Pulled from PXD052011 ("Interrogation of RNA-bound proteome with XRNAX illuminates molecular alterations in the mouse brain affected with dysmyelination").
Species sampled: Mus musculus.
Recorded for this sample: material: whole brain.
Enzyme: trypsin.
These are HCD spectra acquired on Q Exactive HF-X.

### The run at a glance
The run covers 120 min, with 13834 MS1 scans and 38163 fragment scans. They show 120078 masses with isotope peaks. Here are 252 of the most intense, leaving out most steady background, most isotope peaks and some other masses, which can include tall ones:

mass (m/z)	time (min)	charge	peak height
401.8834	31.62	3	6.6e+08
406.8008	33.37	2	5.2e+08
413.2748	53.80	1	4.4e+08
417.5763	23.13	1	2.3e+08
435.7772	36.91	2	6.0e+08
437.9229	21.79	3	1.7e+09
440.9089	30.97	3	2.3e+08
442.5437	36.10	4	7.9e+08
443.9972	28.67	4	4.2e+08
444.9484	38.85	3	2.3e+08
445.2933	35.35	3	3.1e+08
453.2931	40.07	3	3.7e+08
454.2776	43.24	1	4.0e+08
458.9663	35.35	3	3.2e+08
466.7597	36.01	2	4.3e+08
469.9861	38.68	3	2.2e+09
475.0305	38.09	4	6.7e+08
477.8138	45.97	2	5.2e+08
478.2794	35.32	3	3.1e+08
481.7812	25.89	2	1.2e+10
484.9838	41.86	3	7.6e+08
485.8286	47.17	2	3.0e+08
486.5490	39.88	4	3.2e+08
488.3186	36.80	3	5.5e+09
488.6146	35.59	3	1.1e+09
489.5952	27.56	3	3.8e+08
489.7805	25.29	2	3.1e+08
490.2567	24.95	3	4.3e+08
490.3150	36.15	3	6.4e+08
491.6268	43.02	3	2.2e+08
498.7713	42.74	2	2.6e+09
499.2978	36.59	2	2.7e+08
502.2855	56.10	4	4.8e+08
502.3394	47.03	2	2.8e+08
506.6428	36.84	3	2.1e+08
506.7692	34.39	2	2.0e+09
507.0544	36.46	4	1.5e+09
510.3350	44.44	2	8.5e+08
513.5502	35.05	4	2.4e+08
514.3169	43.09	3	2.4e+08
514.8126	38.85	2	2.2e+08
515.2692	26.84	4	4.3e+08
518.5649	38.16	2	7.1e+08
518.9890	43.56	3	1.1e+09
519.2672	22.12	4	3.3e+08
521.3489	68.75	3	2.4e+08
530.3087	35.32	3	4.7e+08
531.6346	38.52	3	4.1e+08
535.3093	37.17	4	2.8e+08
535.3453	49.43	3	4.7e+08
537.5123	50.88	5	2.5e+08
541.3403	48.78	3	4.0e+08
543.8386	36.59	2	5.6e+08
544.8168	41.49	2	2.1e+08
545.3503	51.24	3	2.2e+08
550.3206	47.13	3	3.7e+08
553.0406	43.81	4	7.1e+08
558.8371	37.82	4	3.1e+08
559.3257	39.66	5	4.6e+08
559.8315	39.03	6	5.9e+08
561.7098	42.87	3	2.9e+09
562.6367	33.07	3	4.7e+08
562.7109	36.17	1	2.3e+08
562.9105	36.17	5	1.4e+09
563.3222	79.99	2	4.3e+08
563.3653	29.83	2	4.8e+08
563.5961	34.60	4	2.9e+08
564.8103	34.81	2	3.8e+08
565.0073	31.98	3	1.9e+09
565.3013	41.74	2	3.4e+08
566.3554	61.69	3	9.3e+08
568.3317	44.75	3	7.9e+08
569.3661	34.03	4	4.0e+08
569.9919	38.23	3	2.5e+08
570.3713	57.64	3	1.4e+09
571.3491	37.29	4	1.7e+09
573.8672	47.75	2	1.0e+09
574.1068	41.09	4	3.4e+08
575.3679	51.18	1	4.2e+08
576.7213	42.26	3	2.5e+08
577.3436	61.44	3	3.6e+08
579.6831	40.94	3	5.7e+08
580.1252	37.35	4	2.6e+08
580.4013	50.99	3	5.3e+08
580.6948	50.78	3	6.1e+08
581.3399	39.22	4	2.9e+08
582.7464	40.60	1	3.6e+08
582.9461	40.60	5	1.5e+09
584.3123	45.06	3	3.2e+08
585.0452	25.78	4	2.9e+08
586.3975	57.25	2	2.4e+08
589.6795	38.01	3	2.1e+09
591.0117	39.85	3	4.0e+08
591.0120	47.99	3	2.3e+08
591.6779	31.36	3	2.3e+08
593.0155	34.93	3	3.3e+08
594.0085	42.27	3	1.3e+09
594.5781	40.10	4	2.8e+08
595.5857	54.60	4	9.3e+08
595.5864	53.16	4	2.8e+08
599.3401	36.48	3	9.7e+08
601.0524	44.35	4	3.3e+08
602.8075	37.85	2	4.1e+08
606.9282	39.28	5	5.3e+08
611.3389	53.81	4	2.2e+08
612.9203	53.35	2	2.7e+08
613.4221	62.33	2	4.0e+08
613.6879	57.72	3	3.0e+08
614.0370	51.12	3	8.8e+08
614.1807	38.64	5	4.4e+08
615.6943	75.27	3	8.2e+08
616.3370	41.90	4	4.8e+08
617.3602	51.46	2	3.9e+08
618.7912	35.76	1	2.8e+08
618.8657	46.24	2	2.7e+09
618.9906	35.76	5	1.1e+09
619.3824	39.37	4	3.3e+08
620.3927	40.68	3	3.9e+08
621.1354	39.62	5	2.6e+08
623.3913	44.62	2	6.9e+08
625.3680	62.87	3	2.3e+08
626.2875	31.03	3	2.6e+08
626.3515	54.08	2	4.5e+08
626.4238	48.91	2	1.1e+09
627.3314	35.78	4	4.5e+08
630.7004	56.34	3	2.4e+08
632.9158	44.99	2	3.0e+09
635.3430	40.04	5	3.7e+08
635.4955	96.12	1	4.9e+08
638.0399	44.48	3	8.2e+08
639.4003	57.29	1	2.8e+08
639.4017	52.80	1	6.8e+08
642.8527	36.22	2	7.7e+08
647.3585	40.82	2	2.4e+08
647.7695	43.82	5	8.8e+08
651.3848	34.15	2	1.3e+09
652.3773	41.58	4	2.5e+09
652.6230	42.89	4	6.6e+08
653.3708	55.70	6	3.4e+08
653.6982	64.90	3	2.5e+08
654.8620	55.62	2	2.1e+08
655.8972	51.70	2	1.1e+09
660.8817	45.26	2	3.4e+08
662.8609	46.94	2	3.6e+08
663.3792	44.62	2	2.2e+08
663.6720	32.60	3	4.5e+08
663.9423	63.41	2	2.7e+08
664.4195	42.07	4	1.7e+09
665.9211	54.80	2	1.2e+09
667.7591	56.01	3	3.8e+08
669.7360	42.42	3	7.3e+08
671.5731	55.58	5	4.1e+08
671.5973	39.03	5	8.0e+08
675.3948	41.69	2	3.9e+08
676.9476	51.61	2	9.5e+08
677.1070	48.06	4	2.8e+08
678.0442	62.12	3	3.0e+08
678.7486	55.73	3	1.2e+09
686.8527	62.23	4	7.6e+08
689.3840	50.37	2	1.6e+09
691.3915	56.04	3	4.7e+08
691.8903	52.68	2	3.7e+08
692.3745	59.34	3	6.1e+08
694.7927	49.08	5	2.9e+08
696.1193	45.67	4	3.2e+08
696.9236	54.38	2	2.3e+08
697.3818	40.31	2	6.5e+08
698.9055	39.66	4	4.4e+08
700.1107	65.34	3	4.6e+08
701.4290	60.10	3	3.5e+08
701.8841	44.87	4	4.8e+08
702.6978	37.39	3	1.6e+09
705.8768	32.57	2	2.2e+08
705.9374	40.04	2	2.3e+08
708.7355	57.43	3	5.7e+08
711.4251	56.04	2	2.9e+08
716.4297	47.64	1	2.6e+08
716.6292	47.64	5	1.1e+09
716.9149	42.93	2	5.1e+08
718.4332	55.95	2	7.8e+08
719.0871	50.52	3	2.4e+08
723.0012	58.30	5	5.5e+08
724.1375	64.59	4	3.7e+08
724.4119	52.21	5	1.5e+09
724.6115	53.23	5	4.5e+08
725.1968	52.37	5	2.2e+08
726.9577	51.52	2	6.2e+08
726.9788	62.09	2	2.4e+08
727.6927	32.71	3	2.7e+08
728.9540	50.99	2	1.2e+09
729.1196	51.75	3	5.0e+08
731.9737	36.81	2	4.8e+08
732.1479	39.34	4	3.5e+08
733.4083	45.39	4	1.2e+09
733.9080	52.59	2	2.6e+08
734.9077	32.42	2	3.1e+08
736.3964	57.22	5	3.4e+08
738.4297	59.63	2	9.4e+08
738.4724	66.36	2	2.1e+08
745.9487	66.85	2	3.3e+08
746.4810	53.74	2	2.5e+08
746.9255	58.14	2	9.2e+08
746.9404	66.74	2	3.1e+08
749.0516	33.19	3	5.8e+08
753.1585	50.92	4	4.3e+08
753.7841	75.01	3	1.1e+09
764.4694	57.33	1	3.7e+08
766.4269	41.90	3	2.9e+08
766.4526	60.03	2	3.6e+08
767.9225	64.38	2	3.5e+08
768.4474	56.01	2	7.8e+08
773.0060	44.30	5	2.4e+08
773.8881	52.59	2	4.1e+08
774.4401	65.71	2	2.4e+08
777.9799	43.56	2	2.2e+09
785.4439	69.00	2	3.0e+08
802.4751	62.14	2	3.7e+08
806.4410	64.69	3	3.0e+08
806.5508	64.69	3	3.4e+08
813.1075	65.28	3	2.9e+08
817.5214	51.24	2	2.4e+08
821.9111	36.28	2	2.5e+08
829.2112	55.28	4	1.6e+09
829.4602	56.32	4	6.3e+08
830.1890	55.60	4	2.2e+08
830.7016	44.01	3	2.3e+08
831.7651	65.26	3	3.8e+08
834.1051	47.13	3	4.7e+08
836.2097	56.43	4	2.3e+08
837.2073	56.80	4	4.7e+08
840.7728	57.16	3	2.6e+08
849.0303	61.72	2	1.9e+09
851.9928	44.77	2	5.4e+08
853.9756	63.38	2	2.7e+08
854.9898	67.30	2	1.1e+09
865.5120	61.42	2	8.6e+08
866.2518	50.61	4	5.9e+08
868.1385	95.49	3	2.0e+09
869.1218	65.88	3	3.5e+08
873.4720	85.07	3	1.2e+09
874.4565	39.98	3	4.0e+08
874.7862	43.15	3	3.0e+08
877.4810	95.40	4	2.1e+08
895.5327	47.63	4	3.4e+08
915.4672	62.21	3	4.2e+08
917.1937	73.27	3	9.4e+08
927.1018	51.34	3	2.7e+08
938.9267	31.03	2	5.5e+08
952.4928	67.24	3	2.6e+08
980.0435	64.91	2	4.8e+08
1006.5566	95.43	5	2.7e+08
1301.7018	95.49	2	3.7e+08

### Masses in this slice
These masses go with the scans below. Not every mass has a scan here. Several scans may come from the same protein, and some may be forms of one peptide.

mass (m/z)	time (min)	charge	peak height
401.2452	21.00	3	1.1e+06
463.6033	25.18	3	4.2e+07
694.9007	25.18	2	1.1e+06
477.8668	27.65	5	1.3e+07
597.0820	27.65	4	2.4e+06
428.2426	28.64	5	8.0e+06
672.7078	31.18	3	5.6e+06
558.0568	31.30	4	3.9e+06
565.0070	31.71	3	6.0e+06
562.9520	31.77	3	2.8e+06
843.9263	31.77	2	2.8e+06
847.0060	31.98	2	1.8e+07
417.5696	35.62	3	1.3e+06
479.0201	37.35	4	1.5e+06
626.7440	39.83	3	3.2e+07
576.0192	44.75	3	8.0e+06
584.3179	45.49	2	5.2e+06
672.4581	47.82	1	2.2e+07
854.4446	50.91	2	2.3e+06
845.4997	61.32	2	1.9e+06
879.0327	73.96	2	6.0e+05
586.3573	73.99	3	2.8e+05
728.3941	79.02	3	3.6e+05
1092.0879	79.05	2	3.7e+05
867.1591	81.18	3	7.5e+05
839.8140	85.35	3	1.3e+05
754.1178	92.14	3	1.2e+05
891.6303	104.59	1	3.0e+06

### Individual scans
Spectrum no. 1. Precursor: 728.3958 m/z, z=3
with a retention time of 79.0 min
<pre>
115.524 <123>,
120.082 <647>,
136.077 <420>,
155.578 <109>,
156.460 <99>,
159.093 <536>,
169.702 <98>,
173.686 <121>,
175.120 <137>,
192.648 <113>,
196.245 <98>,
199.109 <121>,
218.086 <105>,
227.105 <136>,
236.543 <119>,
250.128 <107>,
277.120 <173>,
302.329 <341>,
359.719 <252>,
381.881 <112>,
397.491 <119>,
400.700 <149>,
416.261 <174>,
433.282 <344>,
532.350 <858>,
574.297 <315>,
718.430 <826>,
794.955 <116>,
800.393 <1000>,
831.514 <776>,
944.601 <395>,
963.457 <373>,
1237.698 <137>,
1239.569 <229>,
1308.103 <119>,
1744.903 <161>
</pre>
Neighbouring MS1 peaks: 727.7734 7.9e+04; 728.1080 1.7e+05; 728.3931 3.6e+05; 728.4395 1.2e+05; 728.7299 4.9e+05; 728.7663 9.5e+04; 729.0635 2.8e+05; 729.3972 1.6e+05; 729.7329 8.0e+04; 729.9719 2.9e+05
Hits: {"[+304.2071]-QVWLLFEYPESSGPAR": "99%"}
Fragment ions:
800.393	y8
532.350	b2
718.430	b3
831.514	b4
120.082	F immonium
159.093	W immonium
136.077	Y immonium
944.601	b5
963.457	y9
433.282	b1
574.297	y6
1239.569	y11
277.120	internal FE
400.700	y8++
175.120	y1
227.105	internal PE
199.109	internal PE-CO

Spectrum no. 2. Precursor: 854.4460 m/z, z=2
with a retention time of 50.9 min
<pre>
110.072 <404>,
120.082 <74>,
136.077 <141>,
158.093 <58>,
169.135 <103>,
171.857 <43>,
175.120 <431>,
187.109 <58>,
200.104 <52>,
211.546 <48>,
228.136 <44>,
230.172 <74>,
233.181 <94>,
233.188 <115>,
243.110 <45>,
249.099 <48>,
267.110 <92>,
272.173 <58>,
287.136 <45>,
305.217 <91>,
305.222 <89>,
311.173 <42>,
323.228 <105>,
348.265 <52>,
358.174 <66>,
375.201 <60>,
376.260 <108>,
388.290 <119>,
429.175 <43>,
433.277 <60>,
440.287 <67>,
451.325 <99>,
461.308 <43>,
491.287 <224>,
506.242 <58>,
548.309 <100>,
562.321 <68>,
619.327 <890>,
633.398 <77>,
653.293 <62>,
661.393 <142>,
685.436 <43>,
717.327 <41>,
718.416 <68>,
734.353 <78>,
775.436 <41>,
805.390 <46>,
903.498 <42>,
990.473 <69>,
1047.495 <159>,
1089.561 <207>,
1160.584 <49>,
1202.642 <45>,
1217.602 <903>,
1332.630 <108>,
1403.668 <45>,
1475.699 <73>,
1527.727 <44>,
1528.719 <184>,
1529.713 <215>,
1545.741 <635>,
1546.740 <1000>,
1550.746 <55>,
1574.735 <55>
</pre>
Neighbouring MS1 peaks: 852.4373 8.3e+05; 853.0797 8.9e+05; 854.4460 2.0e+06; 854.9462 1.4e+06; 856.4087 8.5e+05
Hits: {"[+304.2071]-ADGLGGQADLMAER": "99%"}
Fragment ions:
1217.602	y12
619.327	y5
175.120	y1
491.287	b2
1089.561	b9
1047.495	y10
661.393	b4
376.260	b1
1332.630	y13
548.309	b3
305.217	whole tag
734.353	y6
633.398	a4
990.473	y9
718.416	b5
358.174	y3-NH3
375.201	y3
506.242	y4
158.093	y1-NH3
200.104	internal QA
348.265	a1
1160.584	y11
805.390	y7
243.110	internal GGQ
287.136	y2-NH3
1202.642	b10
228.136	internal GLG
903.498	b7
717.327	y6-NH3
775.436	b6

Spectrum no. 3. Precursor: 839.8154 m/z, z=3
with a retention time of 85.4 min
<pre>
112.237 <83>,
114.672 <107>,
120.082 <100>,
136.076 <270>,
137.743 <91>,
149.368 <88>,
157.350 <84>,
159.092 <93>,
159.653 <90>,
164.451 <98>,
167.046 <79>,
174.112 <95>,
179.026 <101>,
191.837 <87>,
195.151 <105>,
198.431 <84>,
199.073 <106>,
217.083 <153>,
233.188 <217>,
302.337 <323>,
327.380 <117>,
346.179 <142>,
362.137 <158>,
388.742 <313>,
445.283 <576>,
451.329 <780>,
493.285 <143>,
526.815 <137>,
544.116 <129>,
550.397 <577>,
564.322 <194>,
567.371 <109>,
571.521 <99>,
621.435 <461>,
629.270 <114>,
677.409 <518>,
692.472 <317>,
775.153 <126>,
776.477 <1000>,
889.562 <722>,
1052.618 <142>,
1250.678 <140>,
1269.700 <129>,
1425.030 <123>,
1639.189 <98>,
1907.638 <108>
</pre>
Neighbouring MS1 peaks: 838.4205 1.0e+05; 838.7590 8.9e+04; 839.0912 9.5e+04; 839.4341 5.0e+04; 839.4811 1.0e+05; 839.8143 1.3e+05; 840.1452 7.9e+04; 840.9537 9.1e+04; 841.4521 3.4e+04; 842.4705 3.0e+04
Hits: {"[+304.2071]-GMALVLYSEIEDAQAAVK[+304.2071] as its M+1 isotope": "98%"}
Fragment ions:
776.477	b5
451.329	y1
889.562	b6
550.397	y2
677.409	b4
621.435	y3
692.472	y4
136.076	Y immonium
564.322	b3
217.083	internal SE
493.285	b2
199.073	internal SE-H2O

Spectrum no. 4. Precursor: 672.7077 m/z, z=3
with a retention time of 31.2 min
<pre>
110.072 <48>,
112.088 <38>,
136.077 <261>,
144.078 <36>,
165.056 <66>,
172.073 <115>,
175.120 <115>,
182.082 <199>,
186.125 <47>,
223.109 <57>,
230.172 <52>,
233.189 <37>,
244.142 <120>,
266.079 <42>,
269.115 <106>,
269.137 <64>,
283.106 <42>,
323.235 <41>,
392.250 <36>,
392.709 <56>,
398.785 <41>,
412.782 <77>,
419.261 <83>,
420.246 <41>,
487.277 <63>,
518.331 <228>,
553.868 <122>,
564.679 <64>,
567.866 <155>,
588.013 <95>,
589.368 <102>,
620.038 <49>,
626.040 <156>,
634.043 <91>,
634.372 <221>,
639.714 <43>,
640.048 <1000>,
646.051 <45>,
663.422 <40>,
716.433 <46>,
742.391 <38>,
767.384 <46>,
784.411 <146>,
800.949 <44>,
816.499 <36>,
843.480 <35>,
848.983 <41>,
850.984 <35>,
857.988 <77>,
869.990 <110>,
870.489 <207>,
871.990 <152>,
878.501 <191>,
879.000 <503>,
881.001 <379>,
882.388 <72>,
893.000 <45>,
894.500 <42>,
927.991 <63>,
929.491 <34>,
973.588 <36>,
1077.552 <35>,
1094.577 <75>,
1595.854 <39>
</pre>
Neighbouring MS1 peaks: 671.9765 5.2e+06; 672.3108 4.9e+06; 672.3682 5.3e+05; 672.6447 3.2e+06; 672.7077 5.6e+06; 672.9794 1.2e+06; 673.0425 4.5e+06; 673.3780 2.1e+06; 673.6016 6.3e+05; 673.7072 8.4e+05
Hits: {"[+304.2071]-SK[+304.2071]PNVPAESRS[+79.9663]R": "80%", "[+304.2071]-SK[+304.2071]PNVPAES[+79.9663]RSR": "20%"}
Fragment ions (best match):
640.048	precursor-H3PO4+++
518.331	b4++
567.866	b5++
784.411	y7-H3PO4
244.142	y2-H3PO4
175.120	y1
412.782	b2++
1094.577	y10-H3PO4
882.388	y7
487.277	y4-H3PO4
392.709	y7-H3PO4++
716.433	b8++
112.088	R-NH3 immonium
392.250	b1

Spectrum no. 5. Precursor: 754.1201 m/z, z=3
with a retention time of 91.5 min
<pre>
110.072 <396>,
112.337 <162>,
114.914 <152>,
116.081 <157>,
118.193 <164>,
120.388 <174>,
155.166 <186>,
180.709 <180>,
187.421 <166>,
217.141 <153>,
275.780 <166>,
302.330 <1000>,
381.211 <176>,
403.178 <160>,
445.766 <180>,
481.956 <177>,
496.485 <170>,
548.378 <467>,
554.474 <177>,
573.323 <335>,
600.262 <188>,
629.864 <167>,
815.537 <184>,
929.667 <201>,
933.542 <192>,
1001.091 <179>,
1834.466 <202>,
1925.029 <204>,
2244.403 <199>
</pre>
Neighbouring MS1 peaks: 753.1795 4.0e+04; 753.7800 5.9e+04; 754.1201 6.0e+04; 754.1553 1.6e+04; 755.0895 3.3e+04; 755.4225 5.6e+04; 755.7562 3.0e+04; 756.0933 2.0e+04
Hits: unassigned

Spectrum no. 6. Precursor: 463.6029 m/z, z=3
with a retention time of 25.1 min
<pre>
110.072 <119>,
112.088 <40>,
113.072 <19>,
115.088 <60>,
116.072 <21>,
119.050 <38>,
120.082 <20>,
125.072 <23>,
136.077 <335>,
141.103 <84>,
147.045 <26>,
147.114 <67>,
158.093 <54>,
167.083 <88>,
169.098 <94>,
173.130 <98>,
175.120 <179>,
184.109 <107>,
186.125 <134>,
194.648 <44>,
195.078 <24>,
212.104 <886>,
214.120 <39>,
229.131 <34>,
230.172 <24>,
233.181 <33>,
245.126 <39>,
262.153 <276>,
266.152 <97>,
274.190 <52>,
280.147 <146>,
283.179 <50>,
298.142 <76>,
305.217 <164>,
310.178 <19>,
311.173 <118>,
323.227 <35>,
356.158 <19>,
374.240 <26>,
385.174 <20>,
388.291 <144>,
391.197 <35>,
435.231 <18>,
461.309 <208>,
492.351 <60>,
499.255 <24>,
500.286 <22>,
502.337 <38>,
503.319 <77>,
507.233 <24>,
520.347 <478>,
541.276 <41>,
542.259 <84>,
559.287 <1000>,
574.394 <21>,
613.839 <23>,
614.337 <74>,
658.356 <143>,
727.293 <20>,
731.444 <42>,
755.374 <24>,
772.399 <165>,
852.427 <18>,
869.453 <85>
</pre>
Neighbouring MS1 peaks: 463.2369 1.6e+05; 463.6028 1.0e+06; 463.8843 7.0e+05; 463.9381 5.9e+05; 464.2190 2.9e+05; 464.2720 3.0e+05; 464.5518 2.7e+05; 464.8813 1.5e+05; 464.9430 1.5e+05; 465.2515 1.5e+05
Hits: {"SK[+304.2071]PNVPAESR": "99%"}
Fragment ions:
559.287	y5
212.104	internal PN
520.347	b2
262.153	y2
175.120	y1
772.399	y7
305.217	whole tag
280.147	y5++
658.356	y6
186.125	internal NV-CO
311.173	internal PNV
184.109	internal PN-CO
169.098	internal PA
869.453	y8
141.103	internal PA-CO
542.259	y5-NH3
503.319	b2-NH3
298.142	internal PAE
492.351	a2
158.093	y1-NH3
731.444	b4
541.276	y5-H2O
112.088	R-NH3 immonium
214.120	internal NV
245.126	y2-NH3
502.337	b2-H2O
391.197	y3
755.374	y7-NH3
385.174	internal PAES
435.231	y8++
852.427	y8-NH3

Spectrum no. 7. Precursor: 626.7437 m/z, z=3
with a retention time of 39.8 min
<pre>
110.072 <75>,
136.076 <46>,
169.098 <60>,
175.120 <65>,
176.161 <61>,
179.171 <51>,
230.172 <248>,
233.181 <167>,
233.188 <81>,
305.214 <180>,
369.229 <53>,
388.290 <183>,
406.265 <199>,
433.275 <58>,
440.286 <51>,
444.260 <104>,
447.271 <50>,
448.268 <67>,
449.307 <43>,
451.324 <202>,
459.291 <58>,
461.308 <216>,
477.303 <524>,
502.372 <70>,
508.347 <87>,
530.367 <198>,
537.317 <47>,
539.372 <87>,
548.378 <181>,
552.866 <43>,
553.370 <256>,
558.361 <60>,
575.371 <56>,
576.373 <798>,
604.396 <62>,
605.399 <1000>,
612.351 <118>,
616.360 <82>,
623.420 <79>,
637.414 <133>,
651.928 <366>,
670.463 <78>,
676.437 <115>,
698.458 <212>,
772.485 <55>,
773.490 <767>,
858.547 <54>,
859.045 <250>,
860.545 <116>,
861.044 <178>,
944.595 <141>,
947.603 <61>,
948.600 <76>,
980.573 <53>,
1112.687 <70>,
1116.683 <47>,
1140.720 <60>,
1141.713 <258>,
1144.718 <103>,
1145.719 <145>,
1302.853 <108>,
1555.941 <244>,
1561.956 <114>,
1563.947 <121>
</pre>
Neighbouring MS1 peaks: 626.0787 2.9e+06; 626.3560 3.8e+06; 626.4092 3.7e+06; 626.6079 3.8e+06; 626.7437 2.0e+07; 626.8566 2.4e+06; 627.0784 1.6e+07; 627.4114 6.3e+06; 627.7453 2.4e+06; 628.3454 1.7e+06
Hits: {"[+304.2071]-AISPK[+304.2071]PQPK[+304.2071]": "70%", "[+304.2071]-AIPSK[+304.2071]PQPK[+304.2071]": "5%"}
Fragment ions (best match):
576.373	b3
773.490	y4
651.928	y6++
553.370	b5++
451.324	y1
530.367	y2-H2O
548.378	y2
305.214	whole tag
676.437	y3
1302.853	y6
558.361	b3-H2O

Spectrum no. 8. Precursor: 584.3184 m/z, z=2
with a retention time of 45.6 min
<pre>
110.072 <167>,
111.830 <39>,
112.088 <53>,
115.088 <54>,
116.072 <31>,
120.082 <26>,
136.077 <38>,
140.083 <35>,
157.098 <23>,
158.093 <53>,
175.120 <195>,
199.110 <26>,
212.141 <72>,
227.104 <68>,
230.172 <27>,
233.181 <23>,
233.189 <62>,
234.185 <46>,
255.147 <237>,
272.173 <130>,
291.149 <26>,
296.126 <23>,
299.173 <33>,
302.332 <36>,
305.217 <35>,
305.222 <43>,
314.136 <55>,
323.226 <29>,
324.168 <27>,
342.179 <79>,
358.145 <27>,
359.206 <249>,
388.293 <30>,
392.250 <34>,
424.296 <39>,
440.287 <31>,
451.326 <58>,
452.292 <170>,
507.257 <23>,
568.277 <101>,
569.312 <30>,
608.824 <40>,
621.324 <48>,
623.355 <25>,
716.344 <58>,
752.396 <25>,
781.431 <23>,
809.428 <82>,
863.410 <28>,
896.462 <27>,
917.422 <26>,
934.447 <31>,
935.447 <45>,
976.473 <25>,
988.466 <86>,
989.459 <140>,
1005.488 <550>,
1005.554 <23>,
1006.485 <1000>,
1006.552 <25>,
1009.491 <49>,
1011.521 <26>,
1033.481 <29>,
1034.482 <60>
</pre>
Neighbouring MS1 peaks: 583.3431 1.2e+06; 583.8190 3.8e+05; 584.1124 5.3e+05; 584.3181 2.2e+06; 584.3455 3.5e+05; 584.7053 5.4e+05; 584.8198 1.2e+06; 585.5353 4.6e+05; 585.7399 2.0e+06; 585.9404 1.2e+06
Hits: {"[+304.2071]-FMPESPR": "90%"}
Fragment ions:
359.206	y3
255.147	y2-NH3
175.120	y1
272.173	y2
568.277	y5-NH3
809.428	b4
342.179	y3-NH3
716.344	y6
314.136	internal PES
158.093	y1-NH3
112.088	R-NH3 immonium
424.296	a1
305.217	whole tag
896.462	b5
358.145	internal MPE
120.082	F immonium
296.126	internal PES-H2O
781.431	a4

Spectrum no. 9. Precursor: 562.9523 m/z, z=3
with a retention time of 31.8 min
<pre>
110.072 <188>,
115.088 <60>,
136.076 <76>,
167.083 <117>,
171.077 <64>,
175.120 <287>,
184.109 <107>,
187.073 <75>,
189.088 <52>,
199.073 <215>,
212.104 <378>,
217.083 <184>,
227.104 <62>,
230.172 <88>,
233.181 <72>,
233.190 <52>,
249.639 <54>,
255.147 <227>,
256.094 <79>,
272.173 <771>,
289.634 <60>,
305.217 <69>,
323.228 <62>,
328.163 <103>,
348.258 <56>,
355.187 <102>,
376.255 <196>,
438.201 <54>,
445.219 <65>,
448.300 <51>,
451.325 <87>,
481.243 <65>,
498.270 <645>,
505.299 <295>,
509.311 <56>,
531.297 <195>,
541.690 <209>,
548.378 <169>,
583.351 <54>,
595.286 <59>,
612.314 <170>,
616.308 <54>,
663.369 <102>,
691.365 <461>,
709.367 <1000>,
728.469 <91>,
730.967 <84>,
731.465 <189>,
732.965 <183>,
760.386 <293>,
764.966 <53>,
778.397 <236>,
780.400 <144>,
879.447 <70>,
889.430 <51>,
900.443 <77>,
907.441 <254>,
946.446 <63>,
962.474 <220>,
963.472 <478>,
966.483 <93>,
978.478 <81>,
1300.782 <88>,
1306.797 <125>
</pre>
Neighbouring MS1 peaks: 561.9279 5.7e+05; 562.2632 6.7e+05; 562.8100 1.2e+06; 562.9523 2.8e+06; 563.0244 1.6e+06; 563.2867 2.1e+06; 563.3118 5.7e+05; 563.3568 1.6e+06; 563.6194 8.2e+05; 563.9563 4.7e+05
Hits: {"[+304.2071]-AEGESEAPNPEPR": "99%"}
Fragment ions:
709.367	y6
272.173	y2
498.270	y4
691.365	b4
212.104	internal PN
505.299	b2
760.386	b5-H2O
175.120	y1
907.441	b6
778.397	b5
255.147	y2-NH3
199.073	internal ES-H2O
376.255	b1
217.083	internal ES
612.314	y5
780.400	y7
184.109	internal PN-CO
355.187	y6++
663.369	a4
978.478	b7
187.073	internal EG
879.447	a6
305.217	whole tag
481.243	y4-NH3
227.104	internal PE
595.286	y5-NH3
348.258	a1
249.639	y4++
438.201	internal PNPE
189.088	internal ES-CO
889.430	b6-H2O

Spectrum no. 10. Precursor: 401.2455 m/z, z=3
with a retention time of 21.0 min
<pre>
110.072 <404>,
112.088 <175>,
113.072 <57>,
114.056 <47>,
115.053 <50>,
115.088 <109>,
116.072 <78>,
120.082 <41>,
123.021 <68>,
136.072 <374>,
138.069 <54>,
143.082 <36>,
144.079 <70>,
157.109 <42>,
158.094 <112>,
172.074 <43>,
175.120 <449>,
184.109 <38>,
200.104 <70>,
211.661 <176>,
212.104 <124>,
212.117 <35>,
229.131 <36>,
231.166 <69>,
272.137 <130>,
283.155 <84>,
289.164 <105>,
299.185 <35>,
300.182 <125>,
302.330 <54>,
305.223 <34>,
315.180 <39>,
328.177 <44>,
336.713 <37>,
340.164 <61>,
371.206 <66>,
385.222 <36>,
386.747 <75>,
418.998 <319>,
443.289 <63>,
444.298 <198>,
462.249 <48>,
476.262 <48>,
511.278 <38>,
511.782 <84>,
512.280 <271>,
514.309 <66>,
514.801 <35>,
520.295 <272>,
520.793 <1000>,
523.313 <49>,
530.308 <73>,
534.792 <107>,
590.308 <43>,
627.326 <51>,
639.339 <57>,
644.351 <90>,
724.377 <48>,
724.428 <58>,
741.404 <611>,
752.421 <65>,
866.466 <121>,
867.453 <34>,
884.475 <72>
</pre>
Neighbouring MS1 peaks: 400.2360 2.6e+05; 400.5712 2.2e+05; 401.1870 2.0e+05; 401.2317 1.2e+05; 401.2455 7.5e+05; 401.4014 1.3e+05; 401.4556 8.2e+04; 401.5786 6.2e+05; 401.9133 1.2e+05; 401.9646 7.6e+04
Hits: {"[+304.2071]-RPNQLNR": "95%"}
Fragment ions:
741.404	y6
175.120	y1
112.088	R-NH3 immonium
272.137	y2-NH3
158.094	y1-NH3
289.164	y2
644.351	y5
530.308	y4
231.166	b1++
514.309	b6++
371.206	y6++
340.164	internal PNQ
627.326	y5-NH3
724.377	y6-NH3
157.109	y1-H2O
336.713	b3++
385.222	y3-NH3

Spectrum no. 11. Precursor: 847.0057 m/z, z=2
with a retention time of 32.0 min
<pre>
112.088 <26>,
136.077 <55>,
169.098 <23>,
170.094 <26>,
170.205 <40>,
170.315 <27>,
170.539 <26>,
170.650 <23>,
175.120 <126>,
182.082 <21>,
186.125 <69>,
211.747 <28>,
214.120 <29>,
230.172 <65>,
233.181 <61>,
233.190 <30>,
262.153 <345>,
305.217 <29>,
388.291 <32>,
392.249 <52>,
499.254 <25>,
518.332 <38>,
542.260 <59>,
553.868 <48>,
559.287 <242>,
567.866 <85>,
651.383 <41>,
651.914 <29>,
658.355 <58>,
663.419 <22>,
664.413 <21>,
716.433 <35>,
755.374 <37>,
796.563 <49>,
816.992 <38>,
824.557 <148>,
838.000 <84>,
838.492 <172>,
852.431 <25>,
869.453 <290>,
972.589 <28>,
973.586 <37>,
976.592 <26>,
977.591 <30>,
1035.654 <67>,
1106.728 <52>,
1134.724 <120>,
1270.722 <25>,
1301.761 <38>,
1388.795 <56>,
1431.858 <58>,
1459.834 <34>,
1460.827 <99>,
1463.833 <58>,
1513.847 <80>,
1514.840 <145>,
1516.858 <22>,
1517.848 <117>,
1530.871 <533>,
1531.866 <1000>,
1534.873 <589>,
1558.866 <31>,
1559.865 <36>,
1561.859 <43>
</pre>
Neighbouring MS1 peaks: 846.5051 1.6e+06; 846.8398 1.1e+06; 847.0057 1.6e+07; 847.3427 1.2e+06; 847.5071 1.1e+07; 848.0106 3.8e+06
Against scan 6, the neutral mass is about 304.21 Da heavier. Shared peaks include that scan's y1, y2, y5, y6 and y8. Moved by the same mass: that scan's b2 to 824.557, b4 to 1035.654.
Hits: {"[+304.2071]-SK[+304.2071]PNVPAESR": "99%"}
Fragment ions:
262.153	y2
869.453	y8
559.287	y5
838.492	precursor-NH3++
824.557	b2
175.120	y1
1134.724	b5
567.866	b5++
838.000	precursor-H2O++
1035.654	b4
542.260	y5-NH3
658.355	y6
1431.858	b8
392.249	b1
1106.728	a5
796.563	a2
651.383	y9++
1301.761	y9
755.374	y7-NH3
716.433	b8++
651.914	b7++
305.217	whole tag
112.088	R-NH3 immonium
852.431	y8-NH3

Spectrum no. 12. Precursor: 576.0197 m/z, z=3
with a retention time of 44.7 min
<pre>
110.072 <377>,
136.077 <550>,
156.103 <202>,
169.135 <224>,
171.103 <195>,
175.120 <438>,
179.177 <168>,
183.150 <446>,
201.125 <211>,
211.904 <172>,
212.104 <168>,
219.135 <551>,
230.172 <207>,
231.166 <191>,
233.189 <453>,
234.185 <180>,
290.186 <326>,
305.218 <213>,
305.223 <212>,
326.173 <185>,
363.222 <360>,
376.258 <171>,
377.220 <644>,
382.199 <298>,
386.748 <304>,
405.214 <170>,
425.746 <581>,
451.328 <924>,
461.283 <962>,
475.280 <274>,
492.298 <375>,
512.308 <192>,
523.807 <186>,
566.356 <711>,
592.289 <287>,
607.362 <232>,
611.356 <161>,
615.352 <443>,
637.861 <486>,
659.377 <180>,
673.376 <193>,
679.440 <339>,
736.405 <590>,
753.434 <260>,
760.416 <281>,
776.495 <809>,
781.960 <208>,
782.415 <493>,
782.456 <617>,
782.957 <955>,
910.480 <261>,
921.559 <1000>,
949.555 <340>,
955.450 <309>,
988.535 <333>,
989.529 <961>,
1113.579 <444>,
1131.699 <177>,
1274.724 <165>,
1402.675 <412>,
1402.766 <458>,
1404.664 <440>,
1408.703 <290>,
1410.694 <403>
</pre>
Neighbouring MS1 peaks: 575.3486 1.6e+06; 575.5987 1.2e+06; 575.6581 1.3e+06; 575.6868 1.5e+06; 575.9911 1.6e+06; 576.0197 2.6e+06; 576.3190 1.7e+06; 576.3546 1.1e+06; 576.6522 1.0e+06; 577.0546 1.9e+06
Hits: {"[+304.2071]-RYEPVPLDK[+304.2071] as its M+1 isotope": "99%"}
Fragment ions:
921.559	a5
451.328	y1
776.495	y4
566.356	y2
377.220	b3++
736.405	b3-NH3
425.746	b4++
136.077	Y immonium
637.861	b8++
949.555	b5
679.440	y3
475.280	b5++
753.434	b3
607.362	b2-NH3
305.218	whole tag
231.166	b1++
523.807	b6++
326.173	internal EPV
1274.724	b8

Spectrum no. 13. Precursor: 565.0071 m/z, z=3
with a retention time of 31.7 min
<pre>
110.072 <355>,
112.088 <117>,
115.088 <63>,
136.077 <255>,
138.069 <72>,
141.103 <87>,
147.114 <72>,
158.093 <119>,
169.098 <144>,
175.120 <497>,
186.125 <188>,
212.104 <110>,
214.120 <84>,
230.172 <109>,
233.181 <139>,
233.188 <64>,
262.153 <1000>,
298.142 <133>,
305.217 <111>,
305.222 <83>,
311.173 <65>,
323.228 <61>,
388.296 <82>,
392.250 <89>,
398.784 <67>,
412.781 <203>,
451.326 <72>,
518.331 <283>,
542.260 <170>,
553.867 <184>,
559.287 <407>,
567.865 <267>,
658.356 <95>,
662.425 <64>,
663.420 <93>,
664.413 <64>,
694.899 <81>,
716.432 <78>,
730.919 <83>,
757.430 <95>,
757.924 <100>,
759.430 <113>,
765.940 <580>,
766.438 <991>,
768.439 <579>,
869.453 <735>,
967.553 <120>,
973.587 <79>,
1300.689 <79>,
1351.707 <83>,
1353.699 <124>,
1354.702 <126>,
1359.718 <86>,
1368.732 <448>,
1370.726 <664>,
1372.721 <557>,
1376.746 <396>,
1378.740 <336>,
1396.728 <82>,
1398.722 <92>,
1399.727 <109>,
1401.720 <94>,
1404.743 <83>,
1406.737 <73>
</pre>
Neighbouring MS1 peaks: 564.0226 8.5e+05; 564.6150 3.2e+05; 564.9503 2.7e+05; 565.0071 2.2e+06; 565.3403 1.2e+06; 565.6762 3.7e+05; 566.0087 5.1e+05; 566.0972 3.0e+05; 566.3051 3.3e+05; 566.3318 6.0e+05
The same neutral mass as scan 11, in a different charge state and at about the same time. Recurring here: scan 11's b1, b5++, b8++, y1, y2, y5, y6 and y8.
Hits: {"[+304.2071]-SK[+304.2071]PNVPAESR": "99%"}
Fragment ions:
262.153	y2
869.453	y8
175.120	y1
559.287	y5
518.331	b4++
567.865	b5++
412.781	b2++
542.260	y5-NH3
298.142	internal PAE
158.093	y1-NH3
112.088	R-NH3 immonium
305.217	whole tag
658.356	y6
392.250	b1
716.432	b8++
311.173	internal PNV

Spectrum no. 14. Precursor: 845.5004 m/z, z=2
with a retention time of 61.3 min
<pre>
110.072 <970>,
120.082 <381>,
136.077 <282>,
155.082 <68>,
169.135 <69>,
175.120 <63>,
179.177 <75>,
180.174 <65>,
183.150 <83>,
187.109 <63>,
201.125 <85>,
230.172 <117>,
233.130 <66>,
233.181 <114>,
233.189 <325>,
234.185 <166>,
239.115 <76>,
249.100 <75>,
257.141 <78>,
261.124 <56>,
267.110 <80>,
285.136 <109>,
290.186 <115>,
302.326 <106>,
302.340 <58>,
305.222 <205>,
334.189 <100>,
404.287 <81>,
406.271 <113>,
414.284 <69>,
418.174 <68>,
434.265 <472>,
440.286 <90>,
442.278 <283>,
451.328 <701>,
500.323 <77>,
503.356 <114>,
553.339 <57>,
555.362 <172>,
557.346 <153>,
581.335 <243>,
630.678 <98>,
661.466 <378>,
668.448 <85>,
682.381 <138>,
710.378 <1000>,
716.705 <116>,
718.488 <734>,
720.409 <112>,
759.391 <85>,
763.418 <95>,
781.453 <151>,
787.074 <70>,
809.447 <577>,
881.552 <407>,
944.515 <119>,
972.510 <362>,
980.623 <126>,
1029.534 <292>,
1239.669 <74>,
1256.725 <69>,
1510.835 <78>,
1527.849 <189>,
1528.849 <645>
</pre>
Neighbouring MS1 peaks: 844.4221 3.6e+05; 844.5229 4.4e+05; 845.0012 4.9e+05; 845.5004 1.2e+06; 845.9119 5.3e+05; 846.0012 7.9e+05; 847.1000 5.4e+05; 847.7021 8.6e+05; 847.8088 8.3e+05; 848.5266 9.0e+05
Hits: {"[+304.2071]-EFEVYGPIK[+304.2071]": "99%"}
Fragment ions:
710.378	b3
718.488	y4
451.328	y1
809.447	b4
434.265	b1
881.552	y5
120.082	F immonium
661.466	y3
972.510	b5
1029.534	b6
136.077	Y immonium
581.335	b2
781.453	a4
682.381	a3
980.623	y6
944.515	a5
406.271	a1
1239.669	b8
1256.725	y8
155.082	internal GP
553.339	a2

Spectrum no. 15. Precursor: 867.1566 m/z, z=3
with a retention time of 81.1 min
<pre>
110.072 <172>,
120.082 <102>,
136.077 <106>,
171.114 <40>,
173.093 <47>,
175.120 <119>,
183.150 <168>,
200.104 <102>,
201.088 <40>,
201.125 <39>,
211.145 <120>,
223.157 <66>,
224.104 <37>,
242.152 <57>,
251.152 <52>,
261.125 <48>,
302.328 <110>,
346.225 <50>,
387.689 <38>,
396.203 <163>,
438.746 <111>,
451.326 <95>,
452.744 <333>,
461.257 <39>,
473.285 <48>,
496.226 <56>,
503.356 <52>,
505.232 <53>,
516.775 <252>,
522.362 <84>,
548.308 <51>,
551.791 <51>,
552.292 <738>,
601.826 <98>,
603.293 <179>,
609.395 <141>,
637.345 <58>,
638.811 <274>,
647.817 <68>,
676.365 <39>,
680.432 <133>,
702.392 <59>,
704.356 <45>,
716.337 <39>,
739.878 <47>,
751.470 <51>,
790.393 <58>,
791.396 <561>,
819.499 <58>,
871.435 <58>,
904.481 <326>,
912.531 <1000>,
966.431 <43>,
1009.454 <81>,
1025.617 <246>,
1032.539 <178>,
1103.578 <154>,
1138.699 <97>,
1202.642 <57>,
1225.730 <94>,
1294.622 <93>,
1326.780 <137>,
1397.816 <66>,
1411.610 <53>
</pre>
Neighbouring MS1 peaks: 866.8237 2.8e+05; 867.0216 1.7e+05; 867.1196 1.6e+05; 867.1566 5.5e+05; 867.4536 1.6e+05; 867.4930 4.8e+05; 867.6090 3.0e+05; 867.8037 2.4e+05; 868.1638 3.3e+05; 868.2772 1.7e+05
Hits: {"[+304.2071]-QDQDIQAVATSLLPLTQANLR": "99%"}
Fragment ions:
912.531	y8
791.396	b4
904.481	b5
1025.617	y9
1032.539	b6
1103.578	b7
1326.780	y12
175.120	y1
1138.699	y10
1225.730	y11
1397.816	y13
702.392	y6
1202.642	b8
242.152	internal AVA
548.308	b2
473.285	y4
676.365	b3

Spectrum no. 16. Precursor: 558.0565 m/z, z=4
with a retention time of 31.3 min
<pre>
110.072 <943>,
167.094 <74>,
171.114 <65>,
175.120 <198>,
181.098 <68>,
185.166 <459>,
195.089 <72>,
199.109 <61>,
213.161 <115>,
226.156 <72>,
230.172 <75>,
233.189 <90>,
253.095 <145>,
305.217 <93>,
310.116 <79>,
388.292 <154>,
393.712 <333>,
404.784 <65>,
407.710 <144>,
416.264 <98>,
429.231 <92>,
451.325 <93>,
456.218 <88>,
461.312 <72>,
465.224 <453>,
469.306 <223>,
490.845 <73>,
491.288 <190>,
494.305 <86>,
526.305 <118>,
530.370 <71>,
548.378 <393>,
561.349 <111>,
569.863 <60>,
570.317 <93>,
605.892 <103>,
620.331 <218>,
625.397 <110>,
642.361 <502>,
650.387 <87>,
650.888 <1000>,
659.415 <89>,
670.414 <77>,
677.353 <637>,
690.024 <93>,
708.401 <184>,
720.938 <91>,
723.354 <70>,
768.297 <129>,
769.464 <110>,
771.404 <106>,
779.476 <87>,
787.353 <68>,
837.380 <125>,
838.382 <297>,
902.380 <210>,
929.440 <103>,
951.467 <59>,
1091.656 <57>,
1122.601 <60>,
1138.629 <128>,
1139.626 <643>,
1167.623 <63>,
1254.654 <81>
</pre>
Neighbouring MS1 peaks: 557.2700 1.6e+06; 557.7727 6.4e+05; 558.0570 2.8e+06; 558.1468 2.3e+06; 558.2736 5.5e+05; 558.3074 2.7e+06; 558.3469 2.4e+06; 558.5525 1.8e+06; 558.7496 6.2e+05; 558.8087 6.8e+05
Hits: {"[+304.2071]-GEEGHDPK[+304.2071]EPEQLR": "99%"}
Fragment ions:
650.888	y8++
110.072	H immonium
677.353	b4
642.361	y5
465.224	b6++
620.331	b3
175.120	y1
491.288	b2
708.401	y9++
253.095	internal HD
407.710	b5++
771.404	y6
929.440	b6
416.264	y3
305.217	whole tag
659.415	internal PK[+304.2071]E
456.218	b6-H2O++
310.116	internal GHD
167.094	internal GH-CO
195.089	internal GH
530.370	internal PK[+304.2071]

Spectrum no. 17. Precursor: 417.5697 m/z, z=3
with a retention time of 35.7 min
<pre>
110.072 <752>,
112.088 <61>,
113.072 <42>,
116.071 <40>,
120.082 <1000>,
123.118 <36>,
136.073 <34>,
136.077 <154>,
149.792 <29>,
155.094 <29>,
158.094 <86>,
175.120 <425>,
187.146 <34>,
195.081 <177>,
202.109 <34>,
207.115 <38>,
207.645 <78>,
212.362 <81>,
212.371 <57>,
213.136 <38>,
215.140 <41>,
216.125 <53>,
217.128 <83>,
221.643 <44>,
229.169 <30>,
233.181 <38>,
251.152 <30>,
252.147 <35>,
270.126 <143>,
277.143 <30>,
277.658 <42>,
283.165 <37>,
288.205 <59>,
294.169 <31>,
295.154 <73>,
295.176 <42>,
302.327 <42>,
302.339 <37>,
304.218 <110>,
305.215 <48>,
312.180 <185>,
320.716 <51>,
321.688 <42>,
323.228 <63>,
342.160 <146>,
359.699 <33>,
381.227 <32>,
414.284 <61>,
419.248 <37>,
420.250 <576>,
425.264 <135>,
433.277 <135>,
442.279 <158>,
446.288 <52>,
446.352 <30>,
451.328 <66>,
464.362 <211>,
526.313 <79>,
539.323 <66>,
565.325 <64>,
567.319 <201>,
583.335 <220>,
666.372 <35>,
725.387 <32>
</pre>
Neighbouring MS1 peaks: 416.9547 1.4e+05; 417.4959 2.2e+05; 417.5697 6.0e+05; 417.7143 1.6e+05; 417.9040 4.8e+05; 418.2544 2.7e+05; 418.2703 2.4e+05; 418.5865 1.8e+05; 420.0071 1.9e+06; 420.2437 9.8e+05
Hits: {"[+304.2071]-DFTGTIHR": "99%"}
Fragment ions:
120.082	F immonium
110.072	H immonium
175.120	y1
583.335	y5
567.319	b2
312.180	y2
425.264	y3
158.094	y1-NH3
526.313	y4
295.154	y2-NH3
539.323	a2
565.325	y5-H2O
112.088	R-NH3 immonium
305.215	whole tag
215.140	internal TI
213.136	y3++
283.165	y5-H2O++
666.372	y6-H2O
187.146	internal TI-CO
725.387	b4
294.169	y2-H2O
251.152	internal IH

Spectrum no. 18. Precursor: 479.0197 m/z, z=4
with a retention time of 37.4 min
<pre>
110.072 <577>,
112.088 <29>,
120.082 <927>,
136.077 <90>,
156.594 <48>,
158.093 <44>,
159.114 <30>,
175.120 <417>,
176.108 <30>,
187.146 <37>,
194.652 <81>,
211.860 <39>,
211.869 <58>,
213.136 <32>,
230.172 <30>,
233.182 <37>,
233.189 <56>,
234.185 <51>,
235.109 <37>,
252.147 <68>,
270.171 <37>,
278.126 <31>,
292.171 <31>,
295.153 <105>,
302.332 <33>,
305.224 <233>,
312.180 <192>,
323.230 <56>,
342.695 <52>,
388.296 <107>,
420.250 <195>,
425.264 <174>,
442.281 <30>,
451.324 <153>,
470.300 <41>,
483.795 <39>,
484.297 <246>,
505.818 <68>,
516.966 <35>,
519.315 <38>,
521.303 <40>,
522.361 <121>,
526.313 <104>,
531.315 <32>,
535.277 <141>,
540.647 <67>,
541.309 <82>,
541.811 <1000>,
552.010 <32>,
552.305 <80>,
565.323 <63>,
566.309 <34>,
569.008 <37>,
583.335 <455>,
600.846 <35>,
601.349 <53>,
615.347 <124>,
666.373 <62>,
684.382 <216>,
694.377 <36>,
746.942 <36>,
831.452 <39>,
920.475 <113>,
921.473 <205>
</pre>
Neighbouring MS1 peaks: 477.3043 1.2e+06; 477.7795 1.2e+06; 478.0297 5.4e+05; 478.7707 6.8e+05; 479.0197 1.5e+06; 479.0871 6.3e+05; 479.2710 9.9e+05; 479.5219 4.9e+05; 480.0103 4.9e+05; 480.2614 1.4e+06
Compared with scan 17, this peptide measures about 662.36 Da heavier. The peaks in common include that scan's y1, y2, y3, y3++, y4 and y5.
Hits: {"[+304.2071]-DDK[+304.2071]DFTGTIHR": "99%"}
Fragment ions:
541.811	b4++
120.082	F immonium
110.072	H immonium
583.335	y5
175.120	y1
484.297	b3++
684.382	y6
312.180	y2
425.264	y3
535.277	b2
615.347	b5++
295.153	y2-NH3
526.313	y4
565.323	y5-H2O
666.373	y6-H2O
342.695	y6++
156.594	y2++
158.093	y1-NH3
831.452	y7
694.377	b7++
566.309	y5-NH3
213.136	y3++
292.171	y5++
176.108	y4+++
112.088	R-NH3 immonium

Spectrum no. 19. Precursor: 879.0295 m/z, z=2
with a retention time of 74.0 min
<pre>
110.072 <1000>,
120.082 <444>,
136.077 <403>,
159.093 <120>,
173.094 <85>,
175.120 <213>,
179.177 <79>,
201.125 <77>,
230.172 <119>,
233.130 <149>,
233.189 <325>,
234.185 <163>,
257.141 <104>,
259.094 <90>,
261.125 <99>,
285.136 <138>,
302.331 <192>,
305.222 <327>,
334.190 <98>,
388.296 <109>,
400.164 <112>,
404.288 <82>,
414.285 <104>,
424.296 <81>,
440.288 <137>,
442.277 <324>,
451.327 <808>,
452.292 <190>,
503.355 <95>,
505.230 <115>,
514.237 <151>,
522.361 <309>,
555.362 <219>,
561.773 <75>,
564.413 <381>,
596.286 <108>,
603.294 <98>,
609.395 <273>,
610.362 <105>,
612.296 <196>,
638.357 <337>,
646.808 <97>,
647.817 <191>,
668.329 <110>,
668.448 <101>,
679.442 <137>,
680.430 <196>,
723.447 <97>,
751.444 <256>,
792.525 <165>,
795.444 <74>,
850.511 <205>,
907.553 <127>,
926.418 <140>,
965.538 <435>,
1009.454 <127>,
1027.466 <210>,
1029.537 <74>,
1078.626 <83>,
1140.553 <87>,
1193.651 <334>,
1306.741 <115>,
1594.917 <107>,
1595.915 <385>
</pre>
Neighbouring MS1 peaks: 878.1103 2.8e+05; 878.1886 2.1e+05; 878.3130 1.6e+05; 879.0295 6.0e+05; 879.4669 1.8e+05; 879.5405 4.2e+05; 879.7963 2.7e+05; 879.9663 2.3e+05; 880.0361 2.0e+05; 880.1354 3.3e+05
Hits: {"[+304.2071]-FGEIVDIDIK[+304.2071]": "99%"}
Fragment ions:
451.327	y1
120.082	F immonium
965.538	b6
564.413	y2
638.357	b3
1193.651	b8
751.444	b4
850.511	b5
452.292	b1
792.525	y4
679.442	y3
907.553	y5
1306.741	b9
610.362	a3
723.447	a4
1078.626	b7
424.296	a1

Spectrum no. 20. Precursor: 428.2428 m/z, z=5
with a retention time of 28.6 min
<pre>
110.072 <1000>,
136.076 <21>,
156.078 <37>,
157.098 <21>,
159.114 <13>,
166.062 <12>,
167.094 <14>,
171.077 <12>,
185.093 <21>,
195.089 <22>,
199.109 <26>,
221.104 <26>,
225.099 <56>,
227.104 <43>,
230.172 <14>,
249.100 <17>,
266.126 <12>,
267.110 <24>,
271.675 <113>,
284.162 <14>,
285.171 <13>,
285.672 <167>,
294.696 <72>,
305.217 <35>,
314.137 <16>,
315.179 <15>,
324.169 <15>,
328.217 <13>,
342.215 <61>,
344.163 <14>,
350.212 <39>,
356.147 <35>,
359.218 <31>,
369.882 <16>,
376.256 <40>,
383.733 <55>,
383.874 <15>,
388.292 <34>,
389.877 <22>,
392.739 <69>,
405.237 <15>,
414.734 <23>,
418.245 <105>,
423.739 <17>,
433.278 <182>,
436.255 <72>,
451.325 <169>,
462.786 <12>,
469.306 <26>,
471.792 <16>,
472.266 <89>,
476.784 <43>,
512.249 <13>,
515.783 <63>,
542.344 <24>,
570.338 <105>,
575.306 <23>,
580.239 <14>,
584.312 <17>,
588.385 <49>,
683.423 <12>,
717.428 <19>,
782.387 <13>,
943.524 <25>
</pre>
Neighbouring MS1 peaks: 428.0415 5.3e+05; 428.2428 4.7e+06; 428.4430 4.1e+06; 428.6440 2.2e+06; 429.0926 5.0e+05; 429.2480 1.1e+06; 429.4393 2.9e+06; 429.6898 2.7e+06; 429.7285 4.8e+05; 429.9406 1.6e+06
Hits: {"[+304.2071]-AGHLTSVHSPEEHK[+304.2071]": "99%"}
Fragment ions:
110.072	H immonium
433.278	b2
451.325	y1
285.672	b3++
570.338	b3
472.266	y5++
294.696	y2++
436.255	b6++
392.739	b5++
515.783	y6++
342.215	b4++
225.099	internal HS
383.733	b5-H2O++
588.385	y2
476.784	b7-H2O++
227.104	internal PE
376.256	b1
350.212	y3-H2O++
305.217	whole tag
356.147	internal PEE
359.218	y3++
199.109	internal PE-CO
943.524	y5
542.344	a3
267.110	internal EH
414.734	y4-H2O++
575.306	y7-H2O++
389.877	y7+++
195.089	internal GH
157.098	internal SP-CO
185.093	internal SP
717.428	y3
423.739	y4++
249.100	internal EH-H2O
584.312	y7++
369.882	b8+++
314.137	internal SPE
324.169	internal SVH
315.179	y5+++
167.094	internal GH-CO
683.423	b4

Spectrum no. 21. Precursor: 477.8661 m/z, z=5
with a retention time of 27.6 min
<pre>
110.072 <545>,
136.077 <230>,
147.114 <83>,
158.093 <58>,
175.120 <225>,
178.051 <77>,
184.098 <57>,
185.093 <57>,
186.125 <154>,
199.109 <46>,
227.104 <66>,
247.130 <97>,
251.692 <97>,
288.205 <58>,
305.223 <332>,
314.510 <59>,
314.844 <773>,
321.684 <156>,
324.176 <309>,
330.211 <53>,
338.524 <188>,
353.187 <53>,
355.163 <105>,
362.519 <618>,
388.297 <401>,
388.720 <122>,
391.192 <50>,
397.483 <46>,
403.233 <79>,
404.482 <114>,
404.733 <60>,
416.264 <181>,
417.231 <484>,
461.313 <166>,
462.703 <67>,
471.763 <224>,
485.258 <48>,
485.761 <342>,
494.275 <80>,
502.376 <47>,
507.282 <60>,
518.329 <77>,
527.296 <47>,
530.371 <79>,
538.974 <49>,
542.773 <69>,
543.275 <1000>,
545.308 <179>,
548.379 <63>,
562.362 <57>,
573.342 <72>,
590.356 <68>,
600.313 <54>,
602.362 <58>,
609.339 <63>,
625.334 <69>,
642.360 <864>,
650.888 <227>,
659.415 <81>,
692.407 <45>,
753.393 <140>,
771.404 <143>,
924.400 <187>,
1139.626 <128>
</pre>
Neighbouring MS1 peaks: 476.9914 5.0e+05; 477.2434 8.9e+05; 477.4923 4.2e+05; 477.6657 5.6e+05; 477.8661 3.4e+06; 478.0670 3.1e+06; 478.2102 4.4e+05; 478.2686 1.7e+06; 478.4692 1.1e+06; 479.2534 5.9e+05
Against scan 16, this peptide measures about 156.10 Da heavier. The peaks in common include that scan's y1, y3, y5, y6 and y8++. Shifted by that mass, divided by the ion's charge: that scan's b5++ to 485.761 (b6++ here), b6++ to 543.275 (b7++ here).
Hits: {"[+304.2071]-RGEEGHDPK[+304.2071]EPEQLR": "99%"}
Fragment ions:
543.275	b7++
642.360	y5
362.519	b7+++
110.072	H immonium
417.231	b5++
485.761	b6++
324.176	b6+++
650.888	y8++
175.120	y1
416.264	y3
545.308	y4
461.313	b1
321.684	y5++
771.404	y6
753.393	y6-H2O
388.720	b4++
355.163	internal PEQ
659.415	internal PK[+304.2071]E
625.334	y5-NH3
227.104	internal EP
158.093	y1-NH3
602.362	y7++
288.205	y2
538.974	b9+++
527.296	y4-H2O
199.109	internal EP-CO

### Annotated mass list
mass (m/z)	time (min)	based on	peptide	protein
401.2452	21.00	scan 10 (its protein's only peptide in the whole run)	[+304.2071]-RPNQLNR	Fyttd1 (rests on one peptide)
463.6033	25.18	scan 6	SK[+304.2071]PNVPAESR	Srsf4
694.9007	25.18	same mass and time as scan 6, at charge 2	SK[+304.2071]PNVPAESR	Srsf4
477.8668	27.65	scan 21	[+304.2071]-RGEEGHDPK[+304.2071]EPEQLR	Hnrnpa3
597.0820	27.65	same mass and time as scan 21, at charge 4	[+304.2071]-RGEEGHDPK[+304.2071]EPEQLR	Hnrnpa3
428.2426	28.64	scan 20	[+304.2071]-AGHLTSVHSPEEHK[+304.2071]	Ncan
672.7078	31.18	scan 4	[+304.2071]-SK[+304.2071]PNVPAESRS[+79.9663]R (site uncertain)	Srsf4
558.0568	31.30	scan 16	[+304.2071]-GEEGHDPK[+304.2071]EPEQLR	Hnrnpa3
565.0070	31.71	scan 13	[+304.2071]-SK[+304.2071]PNVPAESR	Srsf4
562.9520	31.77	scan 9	[+304.2071]-AEGESEAPNPEPR	Srsf4
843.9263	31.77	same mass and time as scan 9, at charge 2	[+304.2071]-AEGESEAPNPEPR	Srsf4
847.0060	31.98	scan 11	[+304.2071]-SK[+304.2071]PNVPAESR	Srsf4
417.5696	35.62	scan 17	[+304.2071]-DFTGTIHR	Kcna1
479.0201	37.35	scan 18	[+304.2071]-DDK[+304.2071]DFTGTIHR	Kcna1
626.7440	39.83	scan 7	[+304.2071]-AISPK[+304.2071]PQPK[+304.2071] (uncertain)	-
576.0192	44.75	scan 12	[+304.2071]-RYEPVPLDK[+304.2071] as its M+1 isotope	Shfl
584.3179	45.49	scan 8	[+304.2071]-FMPESPR	Sv2b (or a close relative)
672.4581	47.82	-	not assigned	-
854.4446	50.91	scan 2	[+304.2071]-ADGLGGQADLMAER	Sv2b
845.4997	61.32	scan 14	[+304.2071]-EFEVYGPIK[+304.2071]	Snrnp70
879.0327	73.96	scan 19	[+304.2071]-FGEIVDIDIK[+304.2071]	Spen
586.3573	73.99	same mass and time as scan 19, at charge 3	[+304.2071]-FGEIVDIDIK[+304.2071]	Spen
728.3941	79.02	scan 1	[+304.2071]-QVWLLFEYPESSGPAR	Kcna1 (or a close relative)
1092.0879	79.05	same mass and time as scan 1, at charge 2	[+304.2071]-QVWLLFEYPESSGPAR	Kcna1 (or a close relative)
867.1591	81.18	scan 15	[+304.2071]-QDQDIQAVATSLLPLTQANLR	Shfl
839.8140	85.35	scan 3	[+304.2071]-GMALVLYSEIEDAQAAVK[+304.2071] as its M+1 isotope	Spen
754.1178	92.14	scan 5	not assigned	-
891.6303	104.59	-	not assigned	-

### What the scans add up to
- Scans 1, 17 and 18: 3 peptides of Potassium voltage-gated channel subfamily A member 1 (Kcna1, P16388). These scans cover residues 152-167 and 194-204 of its 495 residues. 1 of the peptides could also come from a close relative.
- Scans 2 and 8: 2 peptides of Synaptic vesicle glycoprotein 2B (Sv2b, Q8BG39). These scans cover residues 71-84 and 296-302 of its 683 residues. 1 of the peptides could also come from a close relative.
- Scans 3 and 19: 2 peptides of Msx2-interacting protein (Spen, Q62504). These scans cover residues 462-471 and 554-571 of its 3644 residues.
- Scans 4, 6, 9, 11 and 13: 3 peptides of Serine/arginine-rich splicing factor 4 (Srsf4, Q8VE97). These scans cover residues 424-436 and 445-456 of its 489 residues.
- Scans 12 and 15: 2 peptides of Shiftless antiviral inhibitor of ribosomal frameshifting protein homolog (Shfl, Q8CAK3). These scans cover residues 73-93 and 138-146 of its 290 residues.
- Scans 16 and 21: 2 peptides of Heterogeneous nuclear ribonucleoprotein A3 (Hnrnpa3, Q8BG05). These scans cover residues 21-35 of its 379 residues.